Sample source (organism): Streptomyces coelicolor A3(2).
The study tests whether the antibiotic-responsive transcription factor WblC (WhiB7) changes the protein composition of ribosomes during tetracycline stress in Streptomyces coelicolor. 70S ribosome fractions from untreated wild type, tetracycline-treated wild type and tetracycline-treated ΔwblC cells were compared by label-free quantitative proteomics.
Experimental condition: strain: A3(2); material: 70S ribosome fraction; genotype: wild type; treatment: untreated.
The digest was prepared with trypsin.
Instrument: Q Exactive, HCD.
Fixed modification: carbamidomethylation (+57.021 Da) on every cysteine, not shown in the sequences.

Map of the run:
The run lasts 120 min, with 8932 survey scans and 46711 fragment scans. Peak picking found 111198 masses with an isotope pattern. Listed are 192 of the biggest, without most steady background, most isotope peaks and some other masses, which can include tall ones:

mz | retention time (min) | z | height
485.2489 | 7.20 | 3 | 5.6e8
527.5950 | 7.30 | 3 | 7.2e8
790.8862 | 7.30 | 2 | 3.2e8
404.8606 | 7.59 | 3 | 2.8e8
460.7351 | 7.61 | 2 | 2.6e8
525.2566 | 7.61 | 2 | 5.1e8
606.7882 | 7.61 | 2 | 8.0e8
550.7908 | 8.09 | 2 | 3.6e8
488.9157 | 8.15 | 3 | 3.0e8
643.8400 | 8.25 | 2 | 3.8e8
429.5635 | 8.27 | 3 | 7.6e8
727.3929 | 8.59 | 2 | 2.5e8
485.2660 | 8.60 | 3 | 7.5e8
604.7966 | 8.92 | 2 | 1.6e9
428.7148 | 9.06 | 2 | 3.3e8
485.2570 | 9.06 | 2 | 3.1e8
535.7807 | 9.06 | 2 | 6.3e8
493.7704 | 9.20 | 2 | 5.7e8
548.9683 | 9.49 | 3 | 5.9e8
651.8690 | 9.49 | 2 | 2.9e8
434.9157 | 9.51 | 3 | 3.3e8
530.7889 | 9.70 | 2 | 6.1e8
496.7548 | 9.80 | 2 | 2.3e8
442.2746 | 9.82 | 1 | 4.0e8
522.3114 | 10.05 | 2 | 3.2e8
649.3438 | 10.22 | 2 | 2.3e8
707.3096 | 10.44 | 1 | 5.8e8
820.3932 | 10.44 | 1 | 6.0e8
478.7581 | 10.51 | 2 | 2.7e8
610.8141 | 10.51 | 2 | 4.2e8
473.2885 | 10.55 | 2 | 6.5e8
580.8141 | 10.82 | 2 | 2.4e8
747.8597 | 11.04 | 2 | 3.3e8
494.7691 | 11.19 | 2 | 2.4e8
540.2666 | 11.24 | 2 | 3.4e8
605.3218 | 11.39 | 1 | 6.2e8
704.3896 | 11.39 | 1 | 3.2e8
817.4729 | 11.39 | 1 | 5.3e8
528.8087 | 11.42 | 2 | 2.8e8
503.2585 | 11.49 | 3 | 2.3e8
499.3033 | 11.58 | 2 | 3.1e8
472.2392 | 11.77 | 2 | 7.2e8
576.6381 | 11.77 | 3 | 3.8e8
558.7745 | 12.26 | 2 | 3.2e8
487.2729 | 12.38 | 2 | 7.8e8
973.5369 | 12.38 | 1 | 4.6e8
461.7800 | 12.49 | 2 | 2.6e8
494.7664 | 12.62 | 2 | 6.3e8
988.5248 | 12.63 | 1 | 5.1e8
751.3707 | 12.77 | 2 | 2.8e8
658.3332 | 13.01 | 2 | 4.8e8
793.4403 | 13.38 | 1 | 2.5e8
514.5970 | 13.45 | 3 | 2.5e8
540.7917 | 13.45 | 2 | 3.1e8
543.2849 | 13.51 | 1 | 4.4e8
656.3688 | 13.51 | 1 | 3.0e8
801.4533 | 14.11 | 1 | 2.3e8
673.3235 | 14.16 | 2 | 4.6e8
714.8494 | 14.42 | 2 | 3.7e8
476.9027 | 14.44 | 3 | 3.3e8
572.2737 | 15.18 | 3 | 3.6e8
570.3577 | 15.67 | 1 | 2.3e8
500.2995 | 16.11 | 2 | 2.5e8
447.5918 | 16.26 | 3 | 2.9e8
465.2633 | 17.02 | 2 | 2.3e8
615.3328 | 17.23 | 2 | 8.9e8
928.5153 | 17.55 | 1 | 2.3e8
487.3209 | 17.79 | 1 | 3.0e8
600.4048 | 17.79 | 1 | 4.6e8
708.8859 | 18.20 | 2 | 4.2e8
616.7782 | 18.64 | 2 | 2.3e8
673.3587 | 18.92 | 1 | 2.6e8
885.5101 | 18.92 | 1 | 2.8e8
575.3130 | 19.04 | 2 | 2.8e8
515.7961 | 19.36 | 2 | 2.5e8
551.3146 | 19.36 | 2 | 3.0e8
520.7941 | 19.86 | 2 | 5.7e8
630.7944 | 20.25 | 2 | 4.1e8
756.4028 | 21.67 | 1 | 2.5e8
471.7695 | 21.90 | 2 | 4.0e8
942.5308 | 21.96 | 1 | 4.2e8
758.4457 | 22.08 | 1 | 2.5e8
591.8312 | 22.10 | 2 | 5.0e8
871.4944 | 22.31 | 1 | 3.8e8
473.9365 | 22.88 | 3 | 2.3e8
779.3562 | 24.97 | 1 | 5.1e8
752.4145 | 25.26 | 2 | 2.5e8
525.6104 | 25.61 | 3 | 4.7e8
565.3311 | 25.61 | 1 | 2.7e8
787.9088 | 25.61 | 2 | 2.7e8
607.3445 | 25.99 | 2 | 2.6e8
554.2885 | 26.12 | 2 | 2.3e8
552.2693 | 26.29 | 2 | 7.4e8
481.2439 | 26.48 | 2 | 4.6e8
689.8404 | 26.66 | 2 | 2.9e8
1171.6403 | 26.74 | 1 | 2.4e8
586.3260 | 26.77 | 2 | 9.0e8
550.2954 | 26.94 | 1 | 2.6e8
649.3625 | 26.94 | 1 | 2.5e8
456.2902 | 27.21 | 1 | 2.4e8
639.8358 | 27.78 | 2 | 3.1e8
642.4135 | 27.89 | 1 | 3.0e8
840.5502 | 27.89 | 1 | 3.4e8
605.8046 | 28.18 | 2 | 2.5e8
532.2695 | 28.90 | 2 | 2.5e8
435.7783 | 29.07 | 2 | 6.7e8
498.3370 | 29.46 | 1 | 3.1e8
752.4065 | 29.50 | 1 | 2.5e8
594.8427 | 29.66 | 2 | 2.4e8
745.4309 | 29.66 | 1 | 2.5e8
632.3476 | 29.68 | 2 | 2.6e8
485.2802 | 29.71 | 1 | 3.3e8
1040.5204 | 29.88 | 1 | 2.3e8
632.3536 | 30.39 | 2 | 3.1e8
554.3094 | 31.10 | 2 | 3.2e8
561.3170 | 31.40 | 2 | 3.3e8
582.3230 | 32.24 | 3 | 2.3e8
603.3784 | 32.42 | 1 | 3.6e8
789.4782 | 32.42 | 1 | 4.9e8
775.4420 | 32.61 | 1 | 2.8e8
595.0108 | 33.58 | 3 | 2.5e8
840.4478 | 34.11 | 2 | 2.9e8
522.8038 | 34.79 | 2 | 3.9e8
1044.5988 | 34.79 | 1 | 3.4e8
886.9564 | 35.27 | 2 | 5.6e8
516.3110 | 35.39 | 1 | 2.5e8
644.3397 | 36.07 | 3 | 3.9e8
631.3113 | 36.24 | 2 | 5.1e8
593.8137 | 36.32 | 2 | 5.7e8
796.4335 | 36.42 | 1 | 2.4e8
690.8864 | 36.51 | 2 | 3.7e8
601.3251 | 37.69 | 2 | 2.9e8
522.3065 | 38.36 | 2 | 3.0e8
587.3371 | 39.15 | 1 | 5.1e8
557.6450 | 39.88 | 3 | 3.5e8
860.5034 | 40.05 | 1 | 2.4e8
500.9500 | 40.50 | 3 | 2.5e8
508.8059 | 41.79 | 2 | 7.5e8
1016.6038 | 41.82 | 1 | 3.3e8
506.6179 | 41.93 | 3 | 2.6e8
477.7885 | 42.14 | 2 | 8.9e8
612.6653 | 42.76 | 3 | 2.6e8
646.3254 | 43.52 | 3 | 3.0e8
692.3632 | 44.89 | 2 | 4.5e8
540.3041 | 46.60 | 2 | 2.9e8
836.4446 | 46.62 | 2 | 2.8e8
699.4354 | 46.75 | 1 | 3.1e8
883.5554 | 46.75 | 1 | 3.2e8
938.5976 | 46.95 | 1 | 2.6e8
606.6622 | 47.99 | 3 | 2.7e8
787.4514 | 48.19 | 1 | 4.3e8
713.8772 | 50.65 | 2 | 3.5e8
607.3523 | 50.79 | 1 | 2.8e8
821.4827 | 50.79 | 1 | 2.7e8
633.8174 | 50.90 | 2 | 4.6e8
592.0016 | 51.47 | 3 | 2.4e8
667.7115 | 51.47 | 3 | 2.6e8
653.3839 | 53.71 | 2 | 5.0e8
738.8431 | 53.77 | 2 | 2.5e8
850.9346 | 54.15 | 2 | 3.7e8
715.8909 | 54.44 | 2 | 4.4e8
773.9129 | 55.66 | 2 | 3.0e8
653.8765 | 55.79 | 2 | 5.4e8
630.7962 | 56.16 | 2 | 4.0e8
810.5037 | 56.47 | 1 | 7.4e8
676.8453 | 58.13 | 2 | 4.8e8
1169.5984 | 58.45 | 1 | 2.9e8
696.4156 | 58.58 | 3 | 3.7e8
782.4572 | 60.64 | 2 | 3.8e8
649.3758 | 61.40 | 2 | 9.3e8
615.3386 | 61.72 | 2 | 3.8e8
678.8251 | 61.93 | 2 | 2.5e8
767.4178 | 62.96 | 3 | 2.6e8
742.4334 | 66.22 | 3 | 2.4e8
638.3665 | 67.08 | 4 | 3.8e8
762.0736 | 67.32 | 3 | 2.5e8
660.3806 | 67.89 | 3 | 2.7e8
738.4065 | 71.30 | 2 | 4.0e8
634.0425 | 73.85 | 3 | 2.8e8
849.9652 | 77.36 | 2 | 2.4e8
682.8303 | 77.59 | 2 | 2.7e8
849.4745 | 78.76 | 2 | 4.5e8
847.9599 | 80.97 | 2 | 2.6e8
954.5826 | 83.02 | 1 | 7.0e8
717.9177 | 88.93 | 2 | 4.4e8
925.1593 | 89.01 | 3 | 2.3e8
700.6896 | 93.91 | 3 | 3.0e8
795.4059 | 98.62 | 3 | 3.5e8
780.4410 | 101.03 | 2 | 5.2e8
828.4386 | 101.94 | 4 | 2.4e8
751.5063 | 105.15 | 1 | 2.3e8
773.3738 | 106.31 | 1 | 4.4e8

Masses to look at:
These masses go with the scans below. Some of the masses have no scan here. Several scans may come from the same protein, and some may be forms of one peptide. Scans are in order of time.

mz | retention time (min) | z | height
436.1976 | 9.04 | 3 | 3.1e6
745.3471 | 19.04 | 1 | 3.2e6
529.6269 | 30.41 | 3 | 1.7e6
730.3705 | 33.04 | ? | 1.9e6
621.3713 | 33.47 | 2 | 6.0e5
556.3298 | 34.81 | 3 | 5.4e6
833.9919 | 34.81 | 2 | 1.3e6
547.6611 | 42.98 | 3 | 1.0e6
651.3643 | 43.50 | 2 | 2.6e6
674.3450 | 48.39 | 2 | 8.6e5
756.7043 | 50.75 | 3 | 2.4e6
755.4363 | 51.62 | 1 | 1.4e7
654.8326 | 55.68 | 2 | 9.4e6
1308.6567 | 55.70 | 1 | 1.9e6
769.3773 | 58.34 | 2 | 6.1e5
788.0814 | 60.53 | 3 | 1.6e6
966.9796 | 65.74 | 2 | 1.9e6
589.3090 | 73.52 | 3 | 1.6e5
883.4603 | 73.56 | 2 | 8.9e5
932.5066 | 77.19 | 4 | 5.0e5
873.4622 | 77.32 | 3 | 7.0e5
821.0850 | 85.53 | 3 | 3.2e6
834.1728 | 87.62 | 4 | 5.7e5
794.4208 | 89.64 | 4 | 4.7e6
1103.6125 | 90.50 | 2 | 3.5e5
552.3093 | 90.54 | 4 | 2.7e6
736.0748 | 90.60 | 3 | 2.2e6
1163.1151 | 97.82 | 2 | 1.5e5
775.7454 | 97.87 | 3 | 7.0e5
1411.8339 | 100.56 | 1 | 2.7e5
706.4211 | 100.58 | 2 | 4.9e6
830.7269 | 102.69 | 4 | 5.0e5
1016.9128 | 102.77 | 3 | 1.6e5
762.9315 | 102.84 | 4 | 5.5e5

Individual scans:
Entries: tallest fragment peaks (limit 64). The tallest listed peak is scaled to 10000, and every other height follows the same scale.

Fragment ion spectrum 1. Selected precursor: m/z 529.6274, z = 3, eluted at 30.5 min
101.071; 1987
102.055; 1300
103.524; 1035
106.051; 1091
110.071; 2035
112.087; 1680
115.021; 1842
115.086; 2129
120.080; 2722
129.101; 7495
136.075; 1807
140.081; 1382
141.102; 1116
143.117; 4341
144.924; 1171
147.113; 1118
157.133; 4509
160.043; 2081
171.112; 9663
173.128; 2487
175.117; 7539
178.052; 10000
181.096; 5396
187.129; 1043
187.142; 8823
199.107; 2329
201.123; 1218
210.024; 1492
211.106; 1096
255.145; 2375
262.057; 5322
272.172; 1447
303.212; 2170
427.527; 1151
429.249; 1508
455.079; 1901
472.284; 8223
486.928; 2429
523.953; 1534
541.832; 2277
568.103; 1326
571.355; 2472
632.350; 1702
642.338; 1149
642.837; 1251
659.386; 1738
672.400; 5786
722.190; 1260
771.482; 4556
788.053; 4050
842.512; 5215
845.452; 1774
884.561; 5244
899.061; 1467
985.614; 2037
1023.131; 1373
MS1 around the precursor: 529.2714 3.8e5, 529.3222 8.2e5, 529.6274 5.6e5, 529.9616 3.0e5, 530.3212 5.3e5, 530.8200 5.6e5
Shortlist: no reliable match

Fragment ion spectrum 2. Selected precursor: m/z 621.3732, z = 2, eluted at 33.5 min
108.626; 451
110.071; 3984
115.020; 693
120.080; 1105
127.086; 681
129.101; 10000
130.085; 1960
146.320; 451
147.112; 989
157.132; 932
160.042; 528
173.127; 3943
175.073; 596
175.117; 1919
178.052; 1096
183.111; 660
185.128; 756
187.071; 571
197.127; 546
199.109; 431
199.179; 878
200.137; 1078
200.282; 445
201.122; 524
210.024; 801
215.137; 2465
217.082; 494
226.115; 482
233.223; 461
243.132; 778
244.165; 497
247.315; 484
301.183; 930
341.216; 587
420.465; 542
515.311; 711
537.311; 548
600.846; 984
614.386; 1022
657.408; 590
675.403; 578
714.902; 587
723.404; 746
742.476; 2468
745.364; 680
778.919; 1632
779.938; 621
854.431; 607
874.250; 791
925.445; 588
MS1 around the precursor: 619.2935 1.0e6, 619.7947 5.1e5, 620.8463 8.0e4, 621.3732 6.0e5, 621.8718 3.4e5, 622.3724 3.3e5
Shortlist: {"LADTVKVTIGPK": 0.99}
From: Chaperonin GroEL 1 (groEL1, P40171)
Peaks accounted for:
129.101: y1-H2O
742.476: y7
130.085: y1-NH3
614.386: y6
147.112: y1
157.132: a2
301.183: y3
185.128: b2
515.311: y5
244.165: y2

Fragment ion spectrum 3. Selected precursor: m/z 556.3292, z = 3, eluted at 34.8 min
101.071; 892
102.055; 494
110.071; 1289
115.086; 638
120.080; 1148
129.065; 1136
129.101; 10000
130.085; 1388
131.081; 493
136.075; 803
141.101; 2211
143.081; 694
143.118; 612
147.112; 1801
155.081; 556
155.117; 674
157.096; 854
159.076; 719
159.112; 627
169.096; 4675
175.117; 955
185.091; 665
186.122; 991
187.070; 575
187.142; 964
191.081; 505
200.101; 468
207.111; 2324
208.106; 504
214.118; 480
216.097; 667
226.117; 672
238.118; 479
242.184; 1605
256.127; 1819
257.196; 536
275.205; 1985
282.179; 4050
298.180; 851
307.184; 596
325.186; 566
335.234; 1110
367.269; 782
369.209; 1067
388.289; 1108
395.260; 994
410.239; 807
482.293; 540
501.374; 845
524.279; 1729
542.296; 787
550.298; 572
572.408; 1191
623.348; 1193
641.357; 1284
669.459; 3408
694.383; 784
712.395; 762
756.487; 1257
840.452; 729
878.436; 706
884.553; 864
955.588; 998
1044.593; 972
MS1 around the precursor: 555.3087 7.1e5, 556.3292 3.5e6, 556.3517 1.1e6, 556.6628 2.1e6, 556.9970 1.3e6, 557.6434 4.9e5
Shortlist: {"EGLKNVAAGASPALLKK": 0.99}
From: Chaperonin GroEL 1 (groEL1, P40171)
Peaks accounted for:
129.101: y1-H2O
282.179: internal PAL
669.459: y6
275.205: y2
256.127: internal ASP
147.112: y1
524.279: b5-H2O
130.085: y1-NH3
641.357: b6
756.487: y7
623.348: b6-H2O
572.408: y5
335.234: y6++
388.289: y3
369.209: internal SPAL
955.588: y10
395.260: internal PALL
884.553: y9
501.374: y4
410.239: b4-H2O
694.383: b7-H2O
712.395: b7
840.452: b9
159.076: a2
216.097: internal GAS
187.070: b2
257.196: y2-H2O
102.055: a1
238.118: internal ASP-H2O
200.101: internal AAG

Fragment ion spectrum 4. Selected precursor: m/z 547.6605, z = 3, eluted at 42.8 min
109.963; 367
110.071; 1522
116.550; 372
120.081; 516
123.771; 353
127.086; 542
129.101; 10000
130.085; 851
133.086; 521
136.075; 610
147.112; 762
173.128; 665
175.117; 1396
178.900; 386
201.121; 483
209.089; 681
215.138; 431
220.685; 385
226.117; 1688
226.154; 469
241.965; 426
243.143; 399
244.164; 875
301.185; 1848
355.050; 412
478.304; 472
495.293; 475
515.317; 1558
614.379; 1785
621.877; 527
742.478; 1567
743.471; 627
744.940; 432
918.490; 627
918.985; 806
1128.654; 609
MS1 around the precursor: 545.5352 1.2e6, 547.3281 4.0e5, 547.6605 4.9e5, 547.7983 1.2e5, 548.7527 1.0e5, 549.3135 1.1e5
Shortlist: {"GVNKLADTVKVTIGPK isolated at M+1": 0.90}
From: Chaperonin GroEL 1 (groEL1, P40171)
Peaks accounted for:
129.101: a2
301.185: y3
614.379: y6
742.478: y7
515.317: y5
244.164: y2
130.085: y1-NH3
147.112: y1
173.128: internal TV-CO
1128.654: y11
201.121: internal TV
495.293: b5-NH3
226.154: y2-H2O
215.138: internal TI
243.143: a3

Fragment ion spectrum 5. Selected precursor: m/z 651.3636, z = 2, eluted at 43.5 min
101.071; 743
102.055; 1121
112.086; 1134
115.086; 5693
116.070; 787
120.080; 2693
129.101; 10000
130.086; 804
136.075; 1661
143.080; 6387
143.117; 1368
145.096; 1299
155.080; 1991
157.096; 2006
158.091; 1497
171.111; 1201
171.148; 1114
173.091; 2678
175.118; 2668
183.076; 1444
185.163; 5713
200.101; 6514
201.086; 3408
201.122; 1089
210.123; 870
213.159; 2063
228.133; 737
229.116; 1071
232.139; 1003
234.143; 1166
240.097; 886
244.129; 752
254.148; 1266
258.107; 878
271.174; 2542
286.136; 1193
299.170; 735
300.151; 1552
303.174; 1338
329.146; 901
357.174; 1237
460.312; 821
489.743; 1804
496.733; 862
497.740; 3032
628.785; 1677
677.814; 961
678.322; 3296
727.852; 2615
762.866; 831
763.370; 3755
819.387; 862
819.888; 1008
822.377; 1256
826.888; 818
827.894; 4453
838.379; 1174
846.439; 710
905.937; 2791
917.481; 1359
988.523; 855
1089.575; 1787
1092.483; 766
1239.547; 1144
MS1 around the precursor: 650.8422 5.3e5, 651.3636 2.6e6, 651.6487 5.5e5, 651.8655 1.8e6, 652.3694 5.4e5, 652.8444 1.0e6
Shortlist: {"IVTAAEQELLSK": 0.90}
From: Pyruvate kinase (pyk2, Q9L299)
Peaks accounted for:
129.101: y1-H2O
185.163: a2
213.159: b2
1089.575: y10
917.481: y8
234.143: y2
102.055: imm. E
988.523: y9
460.312: y4
130.086: y1-NH3
101.071: imm. Q
846.439: y7

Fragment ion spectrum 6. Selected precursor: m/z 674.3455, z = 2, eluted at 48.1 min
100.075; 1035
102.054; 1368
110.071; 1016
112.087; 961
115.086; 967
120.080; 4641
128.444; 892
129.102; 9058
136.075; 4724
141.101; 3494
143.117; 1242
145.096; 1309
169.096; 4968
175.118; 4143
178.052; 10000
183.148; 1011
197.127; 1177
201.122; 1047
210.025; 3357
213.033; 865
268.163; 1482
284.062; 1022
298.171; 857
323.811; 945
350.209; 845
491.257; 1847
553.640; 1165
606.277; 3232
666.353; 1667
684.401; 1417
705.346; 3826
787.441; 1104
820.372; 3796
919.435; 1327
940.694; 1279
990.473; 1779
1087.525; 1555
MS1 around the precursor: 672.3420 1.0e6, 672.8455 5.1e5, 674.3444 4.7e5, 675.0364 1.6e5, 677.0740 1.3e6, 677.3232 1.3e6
Shortlist: {"IFPAVDVDASGTR": 0.99}
From: Transcription termination factor Rho (rho, Q8CJR6)
Peaks accounted for:
120.080: imm. F
175.118: y1
705.346: y7
820.372: y8
606.277: y6
491.257: y5
990.473: y10
1087.525: y11
268.163: internal PAV
919.435: y9
112.087: imm. R-NH3

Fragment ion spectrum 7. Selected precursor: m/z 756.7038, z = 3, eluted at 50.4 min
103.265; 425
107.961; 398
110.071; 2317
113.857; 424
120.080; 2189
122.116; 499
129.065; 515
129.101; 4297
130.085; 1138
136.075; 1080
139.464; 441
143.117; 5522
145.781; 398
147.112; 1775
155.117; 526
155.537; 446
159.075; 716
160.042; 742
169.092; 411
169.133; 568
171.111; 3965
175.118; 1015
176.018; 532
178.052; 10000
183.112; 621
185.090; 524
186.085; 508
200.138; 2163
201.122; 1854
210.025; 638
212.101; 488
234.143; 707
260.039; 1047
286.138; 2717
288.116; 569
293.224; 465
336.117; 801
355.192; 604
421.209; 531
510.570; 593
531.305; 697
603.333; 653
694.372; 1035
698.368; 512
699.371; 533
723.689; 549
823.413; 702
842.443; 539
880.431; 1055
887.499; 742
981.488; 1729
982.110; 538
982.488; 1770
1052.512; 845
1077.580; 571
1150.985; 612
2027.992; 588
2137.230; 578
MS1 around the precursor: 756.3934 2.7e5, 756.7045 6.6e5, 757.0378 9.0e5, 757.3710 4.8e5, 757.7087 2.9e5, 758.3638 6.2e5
Shortlist: {"VADLDKGQGFNAATGEYGDLVK": 0.90}
From: Chaperonin GroEL 1 (groEL1, P40171)
Peaks accounted for:
143.117: a2
129.101: y1-H2O
171.111: b2
286.138: b3
120.080: imm. F
147.112: y1
982.488: y9 isotope
981.488: y9
130.085: y1-NH3
136.075: imm. Y
880.431: y8
694.372: y6
1052.512: y10
336.117: internal YGD
823.413: y7
531.305: y5
288.116: internal TGE
699.371: b7

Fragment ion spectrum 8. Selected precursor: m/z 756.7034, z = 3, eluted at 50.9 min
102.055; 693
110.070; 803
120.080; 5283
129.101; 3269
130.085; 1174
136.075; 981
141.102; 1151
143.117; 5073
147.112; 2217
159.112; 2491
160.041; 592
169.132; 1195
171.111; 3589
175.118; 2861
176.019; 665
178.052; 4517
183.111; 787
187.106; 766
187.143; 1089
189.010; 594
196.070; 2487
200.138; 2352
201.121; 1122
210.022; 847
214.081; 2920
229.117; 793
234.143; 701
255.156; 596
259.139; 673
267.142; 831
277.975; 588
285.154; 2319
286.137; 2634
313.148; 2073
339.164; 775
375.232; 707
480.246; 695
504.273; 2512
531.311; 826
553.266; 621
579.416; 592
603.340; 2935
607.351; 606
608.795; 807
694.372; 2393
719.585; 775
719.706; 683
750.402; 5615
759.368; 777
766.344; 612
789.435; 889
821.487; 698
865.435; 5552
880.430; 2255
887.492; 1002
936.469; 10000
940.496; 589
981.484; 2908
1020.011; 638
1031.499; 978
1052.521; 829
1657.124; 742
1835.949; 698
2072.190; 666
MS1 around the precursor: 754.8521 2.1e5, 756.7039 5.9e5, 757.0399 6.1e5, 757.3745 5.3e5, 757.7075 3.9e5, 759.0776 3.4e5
Same precursor as scan 7. The peaks in common include that scan's b2, b3, y1, y5, y6, y8, y9 and y10.
Shortlist: {"VADLDKGQGFNAATGEYGDLVK": 0.90}
From: Chaperonin GroEL 1 (groEL1, P40171)
Peaks accounted for:
120.080: imm. F
143.117: a2
171.111: b2
129.101: y1-H2O
981.484: y9
286.137: b3
694.372: y6
880.430: y8
147.112: y1
130.085: y1-NH3
136.075: imm. Y
1031.499: b10
1052.521: y10
531.311: y5
608.795: b12++
102.055: imm. E
553.266: y11-H2O++

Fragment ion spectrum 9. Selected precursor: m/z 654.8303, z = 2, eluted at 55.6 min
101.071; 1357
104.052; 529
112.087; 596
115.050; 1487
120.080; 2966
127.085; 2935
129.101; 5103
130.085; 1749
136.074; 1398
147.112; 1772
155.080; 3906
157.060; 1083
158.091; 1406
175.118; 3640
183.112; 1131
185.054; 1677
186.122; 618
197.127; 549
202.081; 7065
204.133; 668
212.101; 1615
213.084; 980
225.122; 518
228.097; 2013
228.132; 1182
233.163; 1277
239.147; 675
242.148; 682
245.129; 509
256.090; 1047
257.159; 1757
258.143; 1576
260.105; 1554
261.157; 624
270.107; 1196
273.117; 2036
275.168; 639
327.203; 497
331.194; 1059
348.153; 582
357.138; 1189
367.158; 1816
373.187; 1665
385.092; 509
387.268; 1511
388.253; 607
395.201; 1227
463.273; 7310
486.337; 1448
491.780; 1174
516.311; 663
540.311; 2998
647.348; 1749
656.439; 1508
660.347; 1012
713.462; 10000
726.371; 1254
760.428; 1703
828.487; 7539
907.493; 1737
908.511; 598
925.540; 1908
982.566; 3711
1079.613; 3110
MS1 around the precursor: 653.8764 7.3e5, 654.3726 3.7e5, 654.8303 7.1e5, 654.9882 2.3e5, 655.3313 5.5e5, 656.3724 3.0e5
Shortlist: {"SNAEFLMQIQK": 0.99}
From: Transcription termination factor Rho (rho, Q8CJR6)
Peaks accounted for:
202.081: b2
129.101: y1-H2O
120.080: imm. F
273.117: b3
147.112: y1
257.159: y2-H2O
130.085: y1-NH3
647.348: y5
907.493: y7
760.428: y6
185.054: b2-NH3
373.187: internal LMQ
258.143: y2-NH3
101.071: imm. Q
256.090: b3-NH3
516.311: y4
275.168: y2
388.253: y3
348.153: internal AEF
104.052: imm. M
Probable co-eluting peptide: GAVPGPNGGLVLVR (2+, m/z 653.38): y1 175.118, b3 228.132, y3 387.268, y4 486.337, y6 656.439, y7 713.462

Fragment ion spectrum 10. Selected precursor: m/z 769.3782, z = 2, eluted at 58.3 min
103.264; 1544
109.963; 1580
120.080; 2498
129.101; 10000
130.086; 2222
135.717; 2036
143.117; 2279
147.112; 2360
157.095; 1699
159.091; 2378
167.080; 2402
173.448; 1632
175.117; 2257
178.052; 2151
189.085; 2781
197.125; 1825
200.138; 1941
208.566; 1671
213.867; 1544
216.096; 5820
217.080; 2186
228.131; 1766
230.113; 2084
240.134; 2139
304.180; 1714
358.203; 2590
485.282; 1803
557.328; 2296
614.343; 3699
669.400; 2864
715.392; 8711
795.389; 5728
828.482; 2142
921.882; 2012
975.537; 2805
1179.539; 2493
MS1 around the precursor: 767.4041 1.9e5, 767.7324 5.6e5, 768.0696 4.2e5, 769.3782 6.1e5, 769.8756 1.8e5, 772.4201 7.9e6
Shortlist: {"DTSQMFITGPDVVK": 0.99}
From: Carboxyl transferase (SCO5535, O86517)
Peaks accounted for:
129.101: y1-H2O
715.392: y7
614.343: y6
975.537: y9
189.085: a2
358.203: y7++
120.080: imm. F
147.112: y1
557.328: y5
130.086: y1-NH3
217.080: b2
828.482: y8

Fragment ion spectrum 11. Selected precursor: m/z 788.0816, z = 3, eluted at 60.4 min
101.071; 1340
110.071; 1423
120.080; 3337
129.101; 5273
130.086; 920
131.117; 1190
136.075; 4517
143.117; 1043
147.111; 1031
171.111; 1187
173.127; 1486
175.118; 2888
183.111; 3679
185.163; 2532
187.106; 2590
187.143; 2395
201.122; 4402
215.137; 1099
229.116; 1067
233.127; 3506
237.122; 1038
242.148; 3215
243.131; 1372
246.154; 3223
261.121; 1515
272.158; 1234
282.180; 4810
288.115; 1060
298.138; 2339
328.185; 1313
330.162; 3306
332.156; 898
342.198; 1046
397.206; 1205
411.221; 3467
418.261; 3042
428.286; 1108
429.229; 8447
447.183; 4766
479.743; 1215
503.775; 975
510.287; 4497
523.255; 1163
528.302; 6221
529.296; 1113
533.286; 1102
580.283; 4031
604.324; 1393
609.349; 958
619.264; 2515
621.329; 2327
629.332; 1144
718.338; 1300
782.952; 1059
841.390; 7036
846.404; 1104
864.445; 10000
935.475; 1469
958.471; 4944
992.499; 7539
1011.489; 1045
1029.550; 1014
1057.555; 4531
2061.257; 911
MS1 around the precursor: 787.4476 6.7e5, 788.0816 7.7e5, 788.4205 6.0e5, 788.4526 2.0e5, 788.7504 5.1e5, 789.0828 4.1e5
Shortlist: {"LQTDKSVDAVVTLGAPYADTAVK": 0.99}
From: ABC transport system sugar binding lipoprotein (SCO6257, Q9RKT5)
Peaks accounted for:
864.445: y8
992.499: y10
129.101: y1-H2O
958.471: b9
447.183: internal PYAD
1057.555: b10
136.075: imm. Y
201.122: y4-NH3++
242.148: b2
418.261: y4
619.264: internal PYADTA
935.475: y9
604.324: y6
101.071: imm. Q
272.158: internal TLG
479.743: b9++
629.332: b12++
533.286: y5
288.115: internal ADT
147.111: y1
1029.550: a10
130.086: y1-NH3
332.156: internal APY

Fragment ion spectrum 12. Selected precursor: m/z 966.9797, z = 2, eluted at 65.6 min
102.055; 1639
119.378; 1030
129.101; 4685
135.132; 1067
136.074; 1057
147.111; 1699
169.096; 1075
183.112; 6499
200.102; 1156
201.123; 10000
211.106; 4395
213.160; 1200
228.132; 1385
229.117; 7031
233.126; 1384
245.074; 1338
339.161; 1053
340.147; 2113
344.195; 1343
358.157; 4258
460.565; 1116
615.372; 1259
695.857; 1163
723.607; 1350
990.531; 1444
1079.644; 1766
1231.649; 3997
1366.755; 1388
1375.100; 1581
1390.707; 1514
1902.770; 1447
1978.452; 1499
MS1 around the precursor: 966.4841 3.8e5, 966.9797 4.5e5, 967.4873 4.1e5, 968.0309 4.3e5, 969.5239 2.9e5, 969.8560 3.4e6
Shortlist: {"EVEVEDPYENLGAQLVK isolated at M+1": 0.90}
From: Chaperonin GroEL 1 (groEL1, P40171)
Peaks accounted for:
201.123: a2
229.117: b2
129.101: y1-H2O
211.106: b2-H2O
358.157: b3
1231.649: y11
340.147: b3-H2O
147.111: y1
102.055: a1
228.132: internal NL
245.074: internal ED
615.372: y6
200.102: internal AQ
136.074: imm. Y

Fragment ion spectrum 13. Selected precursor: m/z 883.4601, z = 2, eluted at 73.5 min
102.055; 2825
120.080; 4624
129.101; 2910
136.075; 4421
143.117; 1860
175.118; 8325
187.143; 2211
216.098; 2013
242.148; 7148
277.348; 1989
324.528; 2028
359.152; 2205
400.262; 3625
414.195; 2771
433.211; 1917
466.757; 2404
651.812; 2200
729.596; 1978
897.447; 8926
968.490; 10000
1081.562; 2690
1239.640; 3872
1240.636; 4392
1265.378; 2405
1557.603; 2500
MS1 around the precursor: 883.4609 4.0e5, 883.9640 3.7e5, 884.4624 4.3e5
Shortlist: {"IQEGVSALAGYGGIFQR": 0.90}
From: Carboxyl transferase (SCO5535, O86517)
Peaks accounted for:
968.490: y9
897.447: y8
175.118: y1
242.148: b2
120.080: imm. F
136.075: imm. Y
1240.636: y12 isotope
1239.640: y12
102.055: imm. E
414.195: internal QEGV
1081.562: y10
433.211: y3-NH3

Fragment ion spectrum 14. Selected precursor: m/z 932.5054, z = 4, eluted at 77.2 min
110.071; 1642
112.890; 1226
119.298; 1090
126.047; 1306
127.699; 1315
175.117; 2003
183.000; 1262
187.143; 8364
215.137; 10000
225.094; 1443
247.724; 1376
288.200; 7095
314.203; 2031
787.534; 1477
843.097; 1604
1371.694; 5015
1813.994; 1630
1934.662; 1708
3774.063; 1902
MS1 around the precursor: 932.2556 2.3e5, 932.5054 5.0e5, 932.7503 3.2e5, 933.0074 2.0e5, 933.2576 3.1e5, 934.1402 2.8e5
Shortlist: {"TIVIEGGVISDHKGINLPGAAVNVPALSEKDVEDLR isolated at M+1": 0.55}
From: Pyruvate kinase (pyk2, Q9L299), if the peptide is right
Peaks accounted for:
215.137: b2
187.143: a2
288.200: y2
1371.694: y12
314.203: b3
175.117: y1
110.071: imm. H

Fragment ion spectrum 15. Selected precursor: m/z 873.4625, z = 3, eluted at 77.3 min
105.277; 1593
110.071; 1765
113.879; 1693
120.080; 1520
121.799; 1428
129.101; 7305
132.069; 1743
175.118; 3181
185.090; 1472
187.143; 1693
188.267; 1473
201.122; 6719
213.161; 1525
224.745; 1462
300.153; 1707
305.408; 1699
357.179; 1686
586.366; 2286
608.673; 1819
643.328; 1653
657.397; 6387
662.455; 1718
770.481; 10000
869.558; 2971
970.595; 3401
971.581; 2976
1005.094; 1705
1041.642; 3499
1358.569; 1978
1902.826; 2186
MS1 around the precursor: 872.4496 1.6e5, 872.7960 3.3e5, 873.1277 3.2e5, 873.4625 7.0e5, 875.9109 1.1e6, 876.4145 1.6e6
Shortlist: {"EVATKTNDIAGDGTTTATVLAQALVR isolated at M+2": 0.85}
From: Chaperonin GroEL 1 (groEL1, P40171)
Peaks accounted for:
770.481: y7
201.122: a2
657.397: y6
1041.642: y10
970.595: y9
175.118: y1
869.558: y8
586.366: y5
300.153: b3
213.161: internal VL

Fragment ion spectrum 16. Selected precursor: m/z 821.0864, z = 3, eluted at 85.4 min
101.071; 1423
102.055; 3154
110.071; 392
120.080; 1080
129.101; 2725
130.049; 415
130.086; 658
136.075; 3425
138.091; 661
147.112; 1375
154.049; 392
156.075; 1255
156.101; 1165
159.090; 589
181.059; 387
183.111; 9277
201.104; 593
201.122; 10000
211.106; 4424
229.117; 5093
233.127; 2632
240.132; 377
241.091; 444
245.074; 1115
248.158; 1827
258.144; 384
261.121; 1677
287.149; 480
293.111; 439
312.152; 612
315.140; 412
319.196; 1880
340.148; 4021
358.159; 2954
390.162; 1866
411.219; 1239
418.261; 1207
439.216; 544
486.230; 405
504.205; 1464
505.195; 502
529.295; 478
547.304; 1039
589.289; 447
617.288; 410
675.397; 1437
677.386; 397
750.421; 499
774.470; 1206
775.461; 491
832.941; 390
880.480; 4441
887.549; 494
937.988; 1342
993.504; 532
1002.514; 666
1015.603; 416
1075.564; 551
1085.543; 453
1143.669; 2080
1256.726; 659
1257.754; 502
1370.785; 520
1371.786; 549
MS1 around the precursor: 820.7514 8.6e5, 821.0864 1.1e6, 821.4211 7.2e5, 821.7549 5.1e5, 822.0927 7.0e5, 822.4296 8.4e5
Shortlist: {"EVEVEDPYENLGAQLVKEVATK isolated at M+1": 0.99}
From: Chaperonin GroEL 1 (groEL1, P40171)
Peaks accounted for:
201.122: a2
229.117: b2
880.480: y16++
211.106: b2-H2O
340.148: b3-H2O
136.075: imm. Y
102.055: a1
358.159: b3
129.101: y1-H2O
233.127: internal PY-CO
1143.669: y11
319.196: y3
390.162: internal PYE
248.158: y2
261.121: internal PY
504.205: internal PYEN
675.397: y6
101.071: imm. Q
147.112: y1
937.988: y17++
418.261: y4
774.470: y7
245.074: internal ED
547.304: y5
1002.514: y18++
130.086: y1-NH3
1371.786: y13 isotope
439.216: b4-H2O
993.504: y18-H2O++
1370.785: y13
750.421: y14++
887.549: y8
529.295: y5-H2O
293.111: internal YE
1015.603: y9
617.288: internal PYENL
677.386: y13-NH3++
258.144: internal KE
240.132: internal KE-H2O

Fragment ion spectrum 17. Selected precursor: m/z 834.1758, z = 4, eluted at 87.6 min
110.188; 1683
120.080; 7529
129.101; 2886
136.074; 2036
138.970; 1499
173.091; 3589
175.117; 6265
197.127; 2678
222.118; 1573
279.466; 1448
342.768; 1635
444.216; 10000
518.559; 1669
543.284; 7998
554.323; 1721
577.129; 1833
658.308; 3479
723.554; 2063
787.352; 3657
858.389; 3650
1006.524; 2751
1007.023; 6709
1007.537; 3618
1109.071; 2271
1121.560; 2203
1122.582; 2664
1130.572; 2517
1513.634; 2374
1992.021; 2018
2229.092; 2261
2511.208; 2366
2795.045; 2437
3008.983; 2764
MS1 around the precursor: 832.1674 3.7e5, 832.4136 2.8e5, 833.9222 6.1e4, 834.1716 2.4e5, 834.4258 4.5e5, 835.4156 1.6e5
Shortlist: {"IRLETFAEGPVELVRGDEFTITAEDVPGDR isolated at M+2": 0.90}
From: Pyruvate kinase (pyk2, Q9L299)
Peaks accounted for:
444.216: y4
543.284: y5
120.080: imm. F
1007.023: b18++ isotope
175.117: y1
787.352: y7
858.389: y8
173.091: internal TA
658.308: y6
1006.524: b18++
197.127: internal PV
1130.572: b20++
1121.560: b20-H2O++

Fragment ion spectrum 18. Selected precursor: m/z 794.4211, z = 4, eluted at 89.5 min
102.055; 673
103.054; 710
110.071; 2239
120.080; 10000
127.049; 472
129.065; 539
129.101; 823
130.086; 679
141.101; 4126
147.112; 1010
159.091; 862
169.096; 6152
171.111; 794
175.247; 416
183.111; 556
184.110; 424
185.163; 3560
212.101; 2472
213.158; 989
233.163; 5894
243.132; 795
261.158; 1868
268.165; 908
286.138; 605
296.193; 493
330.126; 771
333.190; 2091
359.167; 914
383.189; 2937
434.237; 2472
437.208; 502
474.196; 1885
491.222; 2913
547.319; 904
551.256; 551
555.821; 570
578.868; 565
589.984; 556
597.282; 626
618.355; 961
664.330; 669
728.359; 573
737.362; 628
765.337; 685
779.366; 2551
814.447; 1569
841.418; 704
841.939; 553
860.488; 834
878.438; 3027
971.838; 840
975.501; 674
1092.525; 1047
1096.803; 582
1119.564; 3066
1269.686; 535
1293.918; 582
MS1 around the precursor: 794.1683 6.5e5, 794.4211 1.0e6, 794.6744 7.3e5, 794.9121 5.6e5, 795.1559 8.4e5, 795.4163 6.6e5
Shortlist: {"IFPAVDVDASGTRKEEILLGSDELAITWK isolated at M+1": 0.90}
From: Transcription termination factor Rho (rho, Q8CJR6)
Peaks accounted for:
120.080: imm. F
233.163: a2
1119.564: y10
383.189: internal PAVD
434.237: y3
333.190: y2
261.158: b2
147.112: y1
618.355: y5
268.165: internal PAV
547.319: y4
159.091: imm. W
971.838: y27+++
860.488: y7
129.101: y1-H2O
330.126: internal DVD
130.086: y1-NH3
975.501: y8
102.055: imm. E
597.282: internal PAVDVD
286.138: internal AVD

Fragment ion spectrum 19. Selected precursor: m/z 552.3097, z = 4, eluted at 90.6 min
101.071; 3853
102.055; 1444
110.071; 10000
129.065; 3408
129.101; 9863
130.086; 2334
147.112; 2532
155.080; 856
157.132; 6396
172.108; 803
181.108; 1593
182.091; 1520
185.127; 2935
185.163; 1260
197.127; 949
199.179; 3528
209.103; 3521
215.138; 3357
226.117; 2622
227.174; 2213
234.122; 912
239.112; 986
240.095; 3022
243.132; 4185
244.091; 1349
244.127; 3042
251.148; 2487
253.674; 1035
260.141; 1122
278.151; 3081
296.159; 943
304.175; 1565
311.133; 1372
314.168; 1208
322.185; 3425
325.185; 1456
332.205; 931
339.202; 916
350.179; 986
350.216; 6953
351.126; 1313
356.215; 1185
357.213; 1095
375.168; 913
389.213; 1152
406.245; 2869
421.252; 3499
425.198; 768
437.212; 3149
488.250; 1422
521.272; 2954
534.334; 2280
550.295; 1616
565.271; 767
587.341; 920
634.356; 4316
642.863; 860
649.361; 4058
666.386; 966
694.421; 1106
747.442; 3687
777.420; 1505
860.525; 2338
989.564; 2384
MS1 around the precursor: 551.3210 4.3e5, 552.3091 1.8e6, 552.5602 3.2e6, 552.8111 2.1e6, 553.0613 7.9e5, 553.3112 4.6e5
Shortlist: {"VLHALDQQQAIELLLDKMK": 0.99}
From: Transcription termination factor Rho (rho, Q8CJR6)
Peaks accounted for:
110.071: imm. H
129.101: y1-H2O
350.216: b3
157.132: internal AL-CO
634.356: y5
243.132: internal IE
649.361: b6
101.071: imm. Q
747.442: y6
199.179: internal LL-CO
209.103: internal HA
421.252: b4
322.185: internal LHA
215.138: internal IE-CO
437.212: internal HALD
278.151: y2
244.127: internal DK
521.272: y4
185.127: internal AL
406.245: y3
147.112: y1
251.148: internal LH
989.564: y8
860.525: y7
130.086: y1-NH3
534.334: b5
227.174: internal LL
181.108: internal HA-CO
777.420: b7
325.185: b6++
102.055: imm. E
488.250: internal LDKM
244.091: internal DQ
185.163: a2
314.168: internal AIE
356.215: internal IEL
389.213: b7++
260.141: y2-H2O
357.213: internal LDK
296.159: internal AIE-H2O
332.205: b3-H2O
587.341: y10++
375.168: internal DKM
642.863: y11-NH3++

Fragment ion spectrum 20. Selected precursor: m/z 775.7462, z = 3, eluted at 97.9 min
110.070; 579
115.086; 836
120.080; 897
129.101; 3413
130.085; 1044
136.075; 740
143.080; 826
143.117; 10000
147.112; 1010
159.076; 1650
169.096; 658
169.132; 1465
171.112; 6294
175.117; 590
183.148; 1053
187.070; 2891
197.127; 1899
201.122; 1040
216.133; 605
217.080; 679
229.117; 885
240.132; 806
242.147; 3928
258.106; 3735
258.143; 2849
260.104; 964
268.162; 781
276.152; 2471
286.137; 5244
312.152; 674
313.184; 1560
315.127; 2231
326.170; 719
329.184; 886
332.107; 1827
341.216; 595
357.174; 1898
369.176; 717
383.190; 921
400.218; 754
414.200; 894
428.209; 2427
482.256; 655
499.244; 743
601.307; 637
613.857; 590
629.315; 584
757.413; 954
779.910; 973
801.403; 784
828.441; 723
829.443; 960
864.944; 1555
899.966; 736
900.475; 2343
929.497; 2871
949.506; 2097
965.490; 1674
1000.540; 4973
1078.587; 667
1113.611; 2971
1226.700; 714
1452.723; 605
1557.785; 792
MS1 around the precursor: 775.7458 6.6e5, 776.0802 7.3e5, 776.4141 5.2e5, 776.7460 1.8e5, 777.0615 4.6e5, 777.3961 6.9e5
Shortlist: {"GIDAAVAAVSEDLLATARPIDEK": 0.99}
From: Chaperonin GroEL 1 (groEL1, P40171)
Peaks accounted for:
143.117: a2
171.112: b2
286.137: b3
1000.540: y9
242.147: internal AAV
258.106: internal DAA
129.101: y1-H2O
1113.611: y10
187.070: internal DA
929.497: y8
258.143: a3
276.152: y2
428.209: b5
949.506: y18++
357.174: b4
332.107: internal SED
159.076: internal DA-CO
313.184: internal AAVA
130.085: y1-NH3
201.122: internal ID-CO
147.112: y1
757.413: y6
229.117: internal ID
115.086: internal AA-CO
143.080: internal AA
1557.785: y14
400.218: a5
899.966: y17++
828.441: y7
326.170: internal PID
1226.700: y11
217.080: internal SE
601.307: y5
341.216: internal VAAV
613.857: y11++

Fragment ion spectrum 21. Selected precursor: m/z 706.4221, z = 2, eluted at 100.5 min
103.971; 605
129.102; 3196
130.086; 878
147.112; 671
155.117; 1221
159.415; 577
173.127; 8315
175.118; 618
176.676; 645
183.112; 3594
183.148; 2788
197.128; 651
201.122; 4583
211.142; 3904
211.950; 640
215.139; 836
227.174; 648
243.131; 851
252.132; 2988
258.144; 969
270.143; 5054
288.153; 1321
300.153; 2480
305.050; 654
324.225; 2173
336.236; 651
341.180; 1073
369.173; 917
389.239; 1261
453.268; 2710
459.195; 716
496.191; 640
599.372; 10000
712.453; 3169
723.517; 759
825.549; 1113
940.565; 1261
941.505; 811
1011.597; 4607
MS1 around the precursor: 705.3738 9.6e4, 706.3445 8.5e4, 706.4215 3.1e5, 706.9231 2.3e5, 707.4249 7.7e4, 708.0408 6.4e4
Shortlist: {"ISSIADLLPLLEK": 0.99}
From: Chaperonin GroEL 1 (groEL1, P40171)
Peaks accounted for:
599.372: y5
173.127: a2
270.143: b3-H2O
1011.597: y9
201.122: b2
211.142: internal LP
183.112: b2-H2O
129.102: y1-H2O
712.453: y6
183.148: internal LP-CO
453.268: internal PLLE
300.153: internal IAD
324.225: internal LLP
288.153: b3
389.239: y3
940.565: y8
825.549: y7
258.144: y2-H2O
130.086: y1-NH3
243.131: internal LE
215.139: internal LE-CO
147.112: y1
227.174: internal LL

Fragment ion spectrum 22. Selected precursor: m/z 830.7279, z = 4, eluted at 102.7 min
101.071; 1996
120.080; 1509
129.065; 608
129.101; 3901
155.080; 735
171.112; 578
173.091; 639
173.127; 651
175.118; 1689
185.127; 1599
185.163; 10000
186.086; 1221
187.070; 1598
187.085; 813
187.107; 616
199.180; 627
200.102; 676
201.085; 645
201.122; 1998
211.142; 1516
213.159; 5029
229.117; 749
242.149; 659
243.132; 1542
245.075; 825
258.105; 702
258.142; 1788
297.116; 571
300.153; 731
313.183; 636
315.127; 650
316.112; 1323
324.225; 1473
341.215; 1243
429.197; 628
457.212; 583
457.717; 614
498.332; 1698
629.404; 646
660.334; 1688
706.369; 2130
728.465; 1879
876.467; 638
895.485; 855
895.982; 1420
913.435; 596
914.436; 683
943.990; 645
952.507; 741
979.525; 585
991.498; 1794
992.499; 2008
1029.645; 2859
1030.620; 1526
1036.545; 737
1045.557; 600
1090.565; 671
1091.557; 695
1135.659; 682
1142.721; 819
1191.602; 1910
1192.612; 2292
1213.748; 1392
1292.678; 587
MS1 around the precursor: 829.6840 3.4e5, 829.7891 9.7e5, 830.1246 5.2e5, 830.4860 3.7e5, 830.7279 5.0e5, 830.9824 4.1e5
Shortlist: {"VIQANASKPLLIIAEDLEGEALSTLVVNKIR isolated at M+2": 0.90}
From: Chaperonin GroEL 1 (groEL1, P40171)
Peaks accounted for:
185.163: a2
213.159: b2
1029.645: y9
101.071: imm. Q
728.465: y6
175.118: y1
324.225: internal PLL
1213.748: y11
316.112: internal AED
341.215: b3
1142.721: y10
300.153: internal LEG
258.105: internal GEA
1135.659: b11
629.404: y5
313.183: internal IQA
429.197: internal IAED
979.525: b19-H2O++

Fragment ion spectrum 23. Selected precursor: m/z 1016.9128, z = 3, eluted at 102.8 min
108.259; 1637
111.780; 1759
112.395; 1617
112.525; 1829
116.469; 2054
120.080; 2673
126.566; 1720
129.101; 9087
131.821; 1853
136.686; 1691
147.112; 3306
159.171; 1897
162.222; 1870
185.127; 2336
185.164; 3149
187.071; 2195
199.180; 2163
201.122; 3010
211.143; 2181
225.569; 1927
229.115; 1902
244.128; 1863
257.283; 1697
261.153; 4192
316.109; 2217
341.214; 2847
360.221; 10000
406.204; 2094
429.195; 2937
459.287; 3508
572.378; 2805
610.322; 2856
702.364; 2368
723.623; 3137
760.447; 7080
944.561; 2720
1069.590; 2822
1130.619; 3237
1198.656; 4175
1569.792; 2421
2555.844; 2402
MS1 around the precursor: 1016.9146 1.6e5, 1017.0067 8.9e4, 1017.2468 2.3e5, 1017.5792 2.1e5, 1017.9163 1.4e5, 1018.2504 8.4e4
Shortlist: {"VIQANASKPLLIIAEDLEGEALSTLVVNK": 0.90}
From: Chaperonin GroEL 1 (groEL1, P40171)
Peaks accounted for:
360.221: y3
129.101: y1-H2O
760.447: y7
261.153: y2
459.287: y4
147.112: y1
1130.619: y11
185.164: a2
429.195: internal IAED
341.214: b3
572.378: y5
944.561: y9
316.109: internal AED
244.128: y2-NH3

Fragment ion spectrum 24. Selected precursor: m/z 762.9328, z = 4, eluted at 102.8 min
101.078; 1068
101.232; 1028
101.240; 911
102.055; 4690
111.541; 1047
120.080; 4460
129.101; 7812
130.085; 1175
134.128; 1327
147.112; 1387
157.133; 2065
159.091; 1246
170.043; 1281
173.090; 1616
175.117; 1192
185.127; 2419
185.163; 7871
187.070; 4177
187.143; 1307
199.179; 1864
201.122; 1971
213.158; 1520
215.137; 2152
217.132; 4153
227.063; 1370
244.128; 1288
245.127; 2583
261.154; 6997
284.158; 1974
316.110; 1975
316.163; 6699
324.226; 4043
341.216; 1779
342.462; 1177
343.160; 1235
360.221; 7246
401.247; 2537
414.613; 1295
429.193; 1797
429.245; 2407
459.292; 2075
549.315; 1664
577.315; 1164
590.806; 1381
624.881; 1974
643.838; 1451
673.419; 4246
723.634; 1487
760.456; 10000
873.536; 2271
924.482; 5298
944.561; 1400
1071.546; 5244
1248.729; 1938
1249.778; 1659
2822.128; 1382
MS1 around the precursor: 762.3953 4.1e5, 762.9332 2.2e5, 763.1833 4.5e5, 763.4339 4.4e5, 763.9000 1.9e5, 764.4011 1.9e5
The same neutral mass as scan 23, in a different charge state and at about the same time. Recurring here: that scan's b3, y1, y2, y3, y4 and y7.
Shortlist: {"VIQANASKPLLIIAEDLEGEALSTLVVNK": 0.90}
From: Chaperonin GroEL 1 (groEL1, P40171)
Peaks accounted for:
760.456: y7
185.163: a2
129.101: y1-H2O
360.221: y3
261.154: y2
102.055: imm. E
673.419: y6
324.226: internal PLL
873.536: y8
459.292: y4
316.110: internal AED
624.881: b12++
429.193: internal IAED
341.216: b3
213.158: b2
147.112: y1
244.128: y2-NH3
130.085: y1-NH3

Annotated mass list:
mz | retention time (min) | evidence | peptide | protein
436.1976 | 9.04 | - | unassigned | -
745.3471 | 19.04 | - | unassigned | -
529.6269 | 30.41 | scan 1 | unassigned | -
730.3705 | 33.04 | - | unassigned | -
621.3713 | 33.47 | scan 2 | LADTVKVTIGPK | groEL1
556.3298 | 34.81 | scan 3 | EGLKNVAAGASPALLKK | groEL1
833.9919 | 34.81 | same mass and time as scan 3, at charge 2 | EGLKNVAAGASPALLKK | groEL1
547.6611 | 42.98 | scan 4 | GVNKLADTVKVTIGPK isolated at M+1 | groEL1
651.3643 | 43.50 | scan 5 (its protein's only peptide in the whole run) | IVTAAEQELLSK | pyk2 (rests on one peptide)
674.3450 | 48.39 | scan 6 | IFPAVDVDASGTR | rho
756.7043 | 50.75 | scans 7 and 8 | VADLDKGQGFNAATGEYGDLVK | groEL1
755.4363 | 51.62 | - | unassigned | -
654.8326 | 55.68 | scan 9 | SNAEFLMQIQK | rho
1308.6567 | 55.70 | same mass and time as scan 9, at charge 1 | SNAEFLMQIQK | rho
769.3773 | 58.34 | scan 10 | DTSQMFITGPDVVK | Carboxyl transferase (O86517)
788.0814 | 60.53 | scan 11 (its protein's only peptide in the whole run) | LQTDKSVDAVVTLGAPYADTAVK | ABC transport system sugar binding lipoprotein (Q9RKT5) (rests on one peptide)
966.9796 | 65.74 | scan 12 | EVEVEDPYENLGAQLVK isolated at M+1 | groEL1
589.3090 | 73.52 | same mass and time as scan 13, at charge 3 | IQEGVSALAGYGGIFQR | Carboxyl transferase (O86517)
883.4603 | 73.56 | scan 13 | IQEGVSALAGYGGIFQR | Carboxyl transferase (O86517)
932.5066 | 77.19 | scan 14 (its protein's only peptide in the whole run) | TIVIEGGVISDHKGINLPGAAVNVPALSEKDVEDLR isolated at M+1 (uncertain) | pyk2, if the peptide is right (rests on one peptide)
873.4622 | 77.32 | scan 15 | EVATKTNDIAGDGTTTATVLAQALVR isolated at M+2 | groEL1
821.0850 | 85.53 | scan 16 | EVEVEDPYENLGAQLVKEVATK isolated at M+1 | groEL1
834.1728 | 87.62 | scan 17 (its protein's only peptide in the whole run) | IRLETFAEGPVELVRGDEFTITAEDVPGDR isolated at M+2 | pyk2 (rests on one peptide)
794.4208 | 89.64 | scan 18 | IFPAVDVDASGTRKEEILLGSDELAITWK isolated at M+1 | rho
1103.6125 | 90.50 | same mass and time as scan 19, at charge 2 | VLHALDQQQAIELLLDKMK | rho
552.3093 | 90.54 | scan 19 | VLHALDQQQAIELLLDKMK | rho
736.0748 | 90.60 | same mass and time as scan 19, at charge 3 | VLHALDQQQAIELLLDKMK | rho
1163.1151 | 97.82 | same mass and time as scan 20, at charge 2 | GIDAAVAAVSEDLLATARPIDEK | groEL1
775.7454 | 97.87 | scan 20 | GIDAAVAAVSEDLLATARPIDEK | groEL1
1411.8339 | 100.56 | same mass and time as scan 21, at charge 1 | ISSIADLLPLLEK | groEL1
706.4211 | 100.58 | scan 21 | ISSIADLLPLLEK | groEL1
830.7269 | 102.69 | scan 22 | VIQANASKPLLIIAEDLEGEALSTLVVNKIR isolated at M+2 | groEL1
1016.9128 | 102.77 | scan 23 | VIQANASKPLLIIAEDLEGEALSTLVVNK | groEL1
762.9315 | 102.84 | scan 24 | VIQANASKPLLIIAEDLEGEALSTLVVNK | groEL1

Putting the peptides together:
- Scans 2, 3, 4, 7, 8, 12, 15, 16, 20, 21, 22, 23 and 24: 11 peptides of Chaperonin GroEL 1 (groEL1, P40171). These scans cover residues 18-33, 58-140, 225-268 and 469-490 of its 541 residues.
- Scans 5 and 17: 2 peptides of Pyruvate kinase (pyk2, Q9L299). These scans cover residues 72-101 and 328-339 of its 476 residues. Scan 14 may belong here too.
- Scans 6, 9, 18 and 19: 4 peptides of Transcription termination factor Rho (rho, Q8CJR6). These scans cover residues 621-649, 653-671 and 675-685 of its 694 residues.
- Scans 10 and 13: 2 peptides of Carboxyl transferase (SCO5535, O86517). These scans cover residues 146-162 and 199-212 of its 527 residues.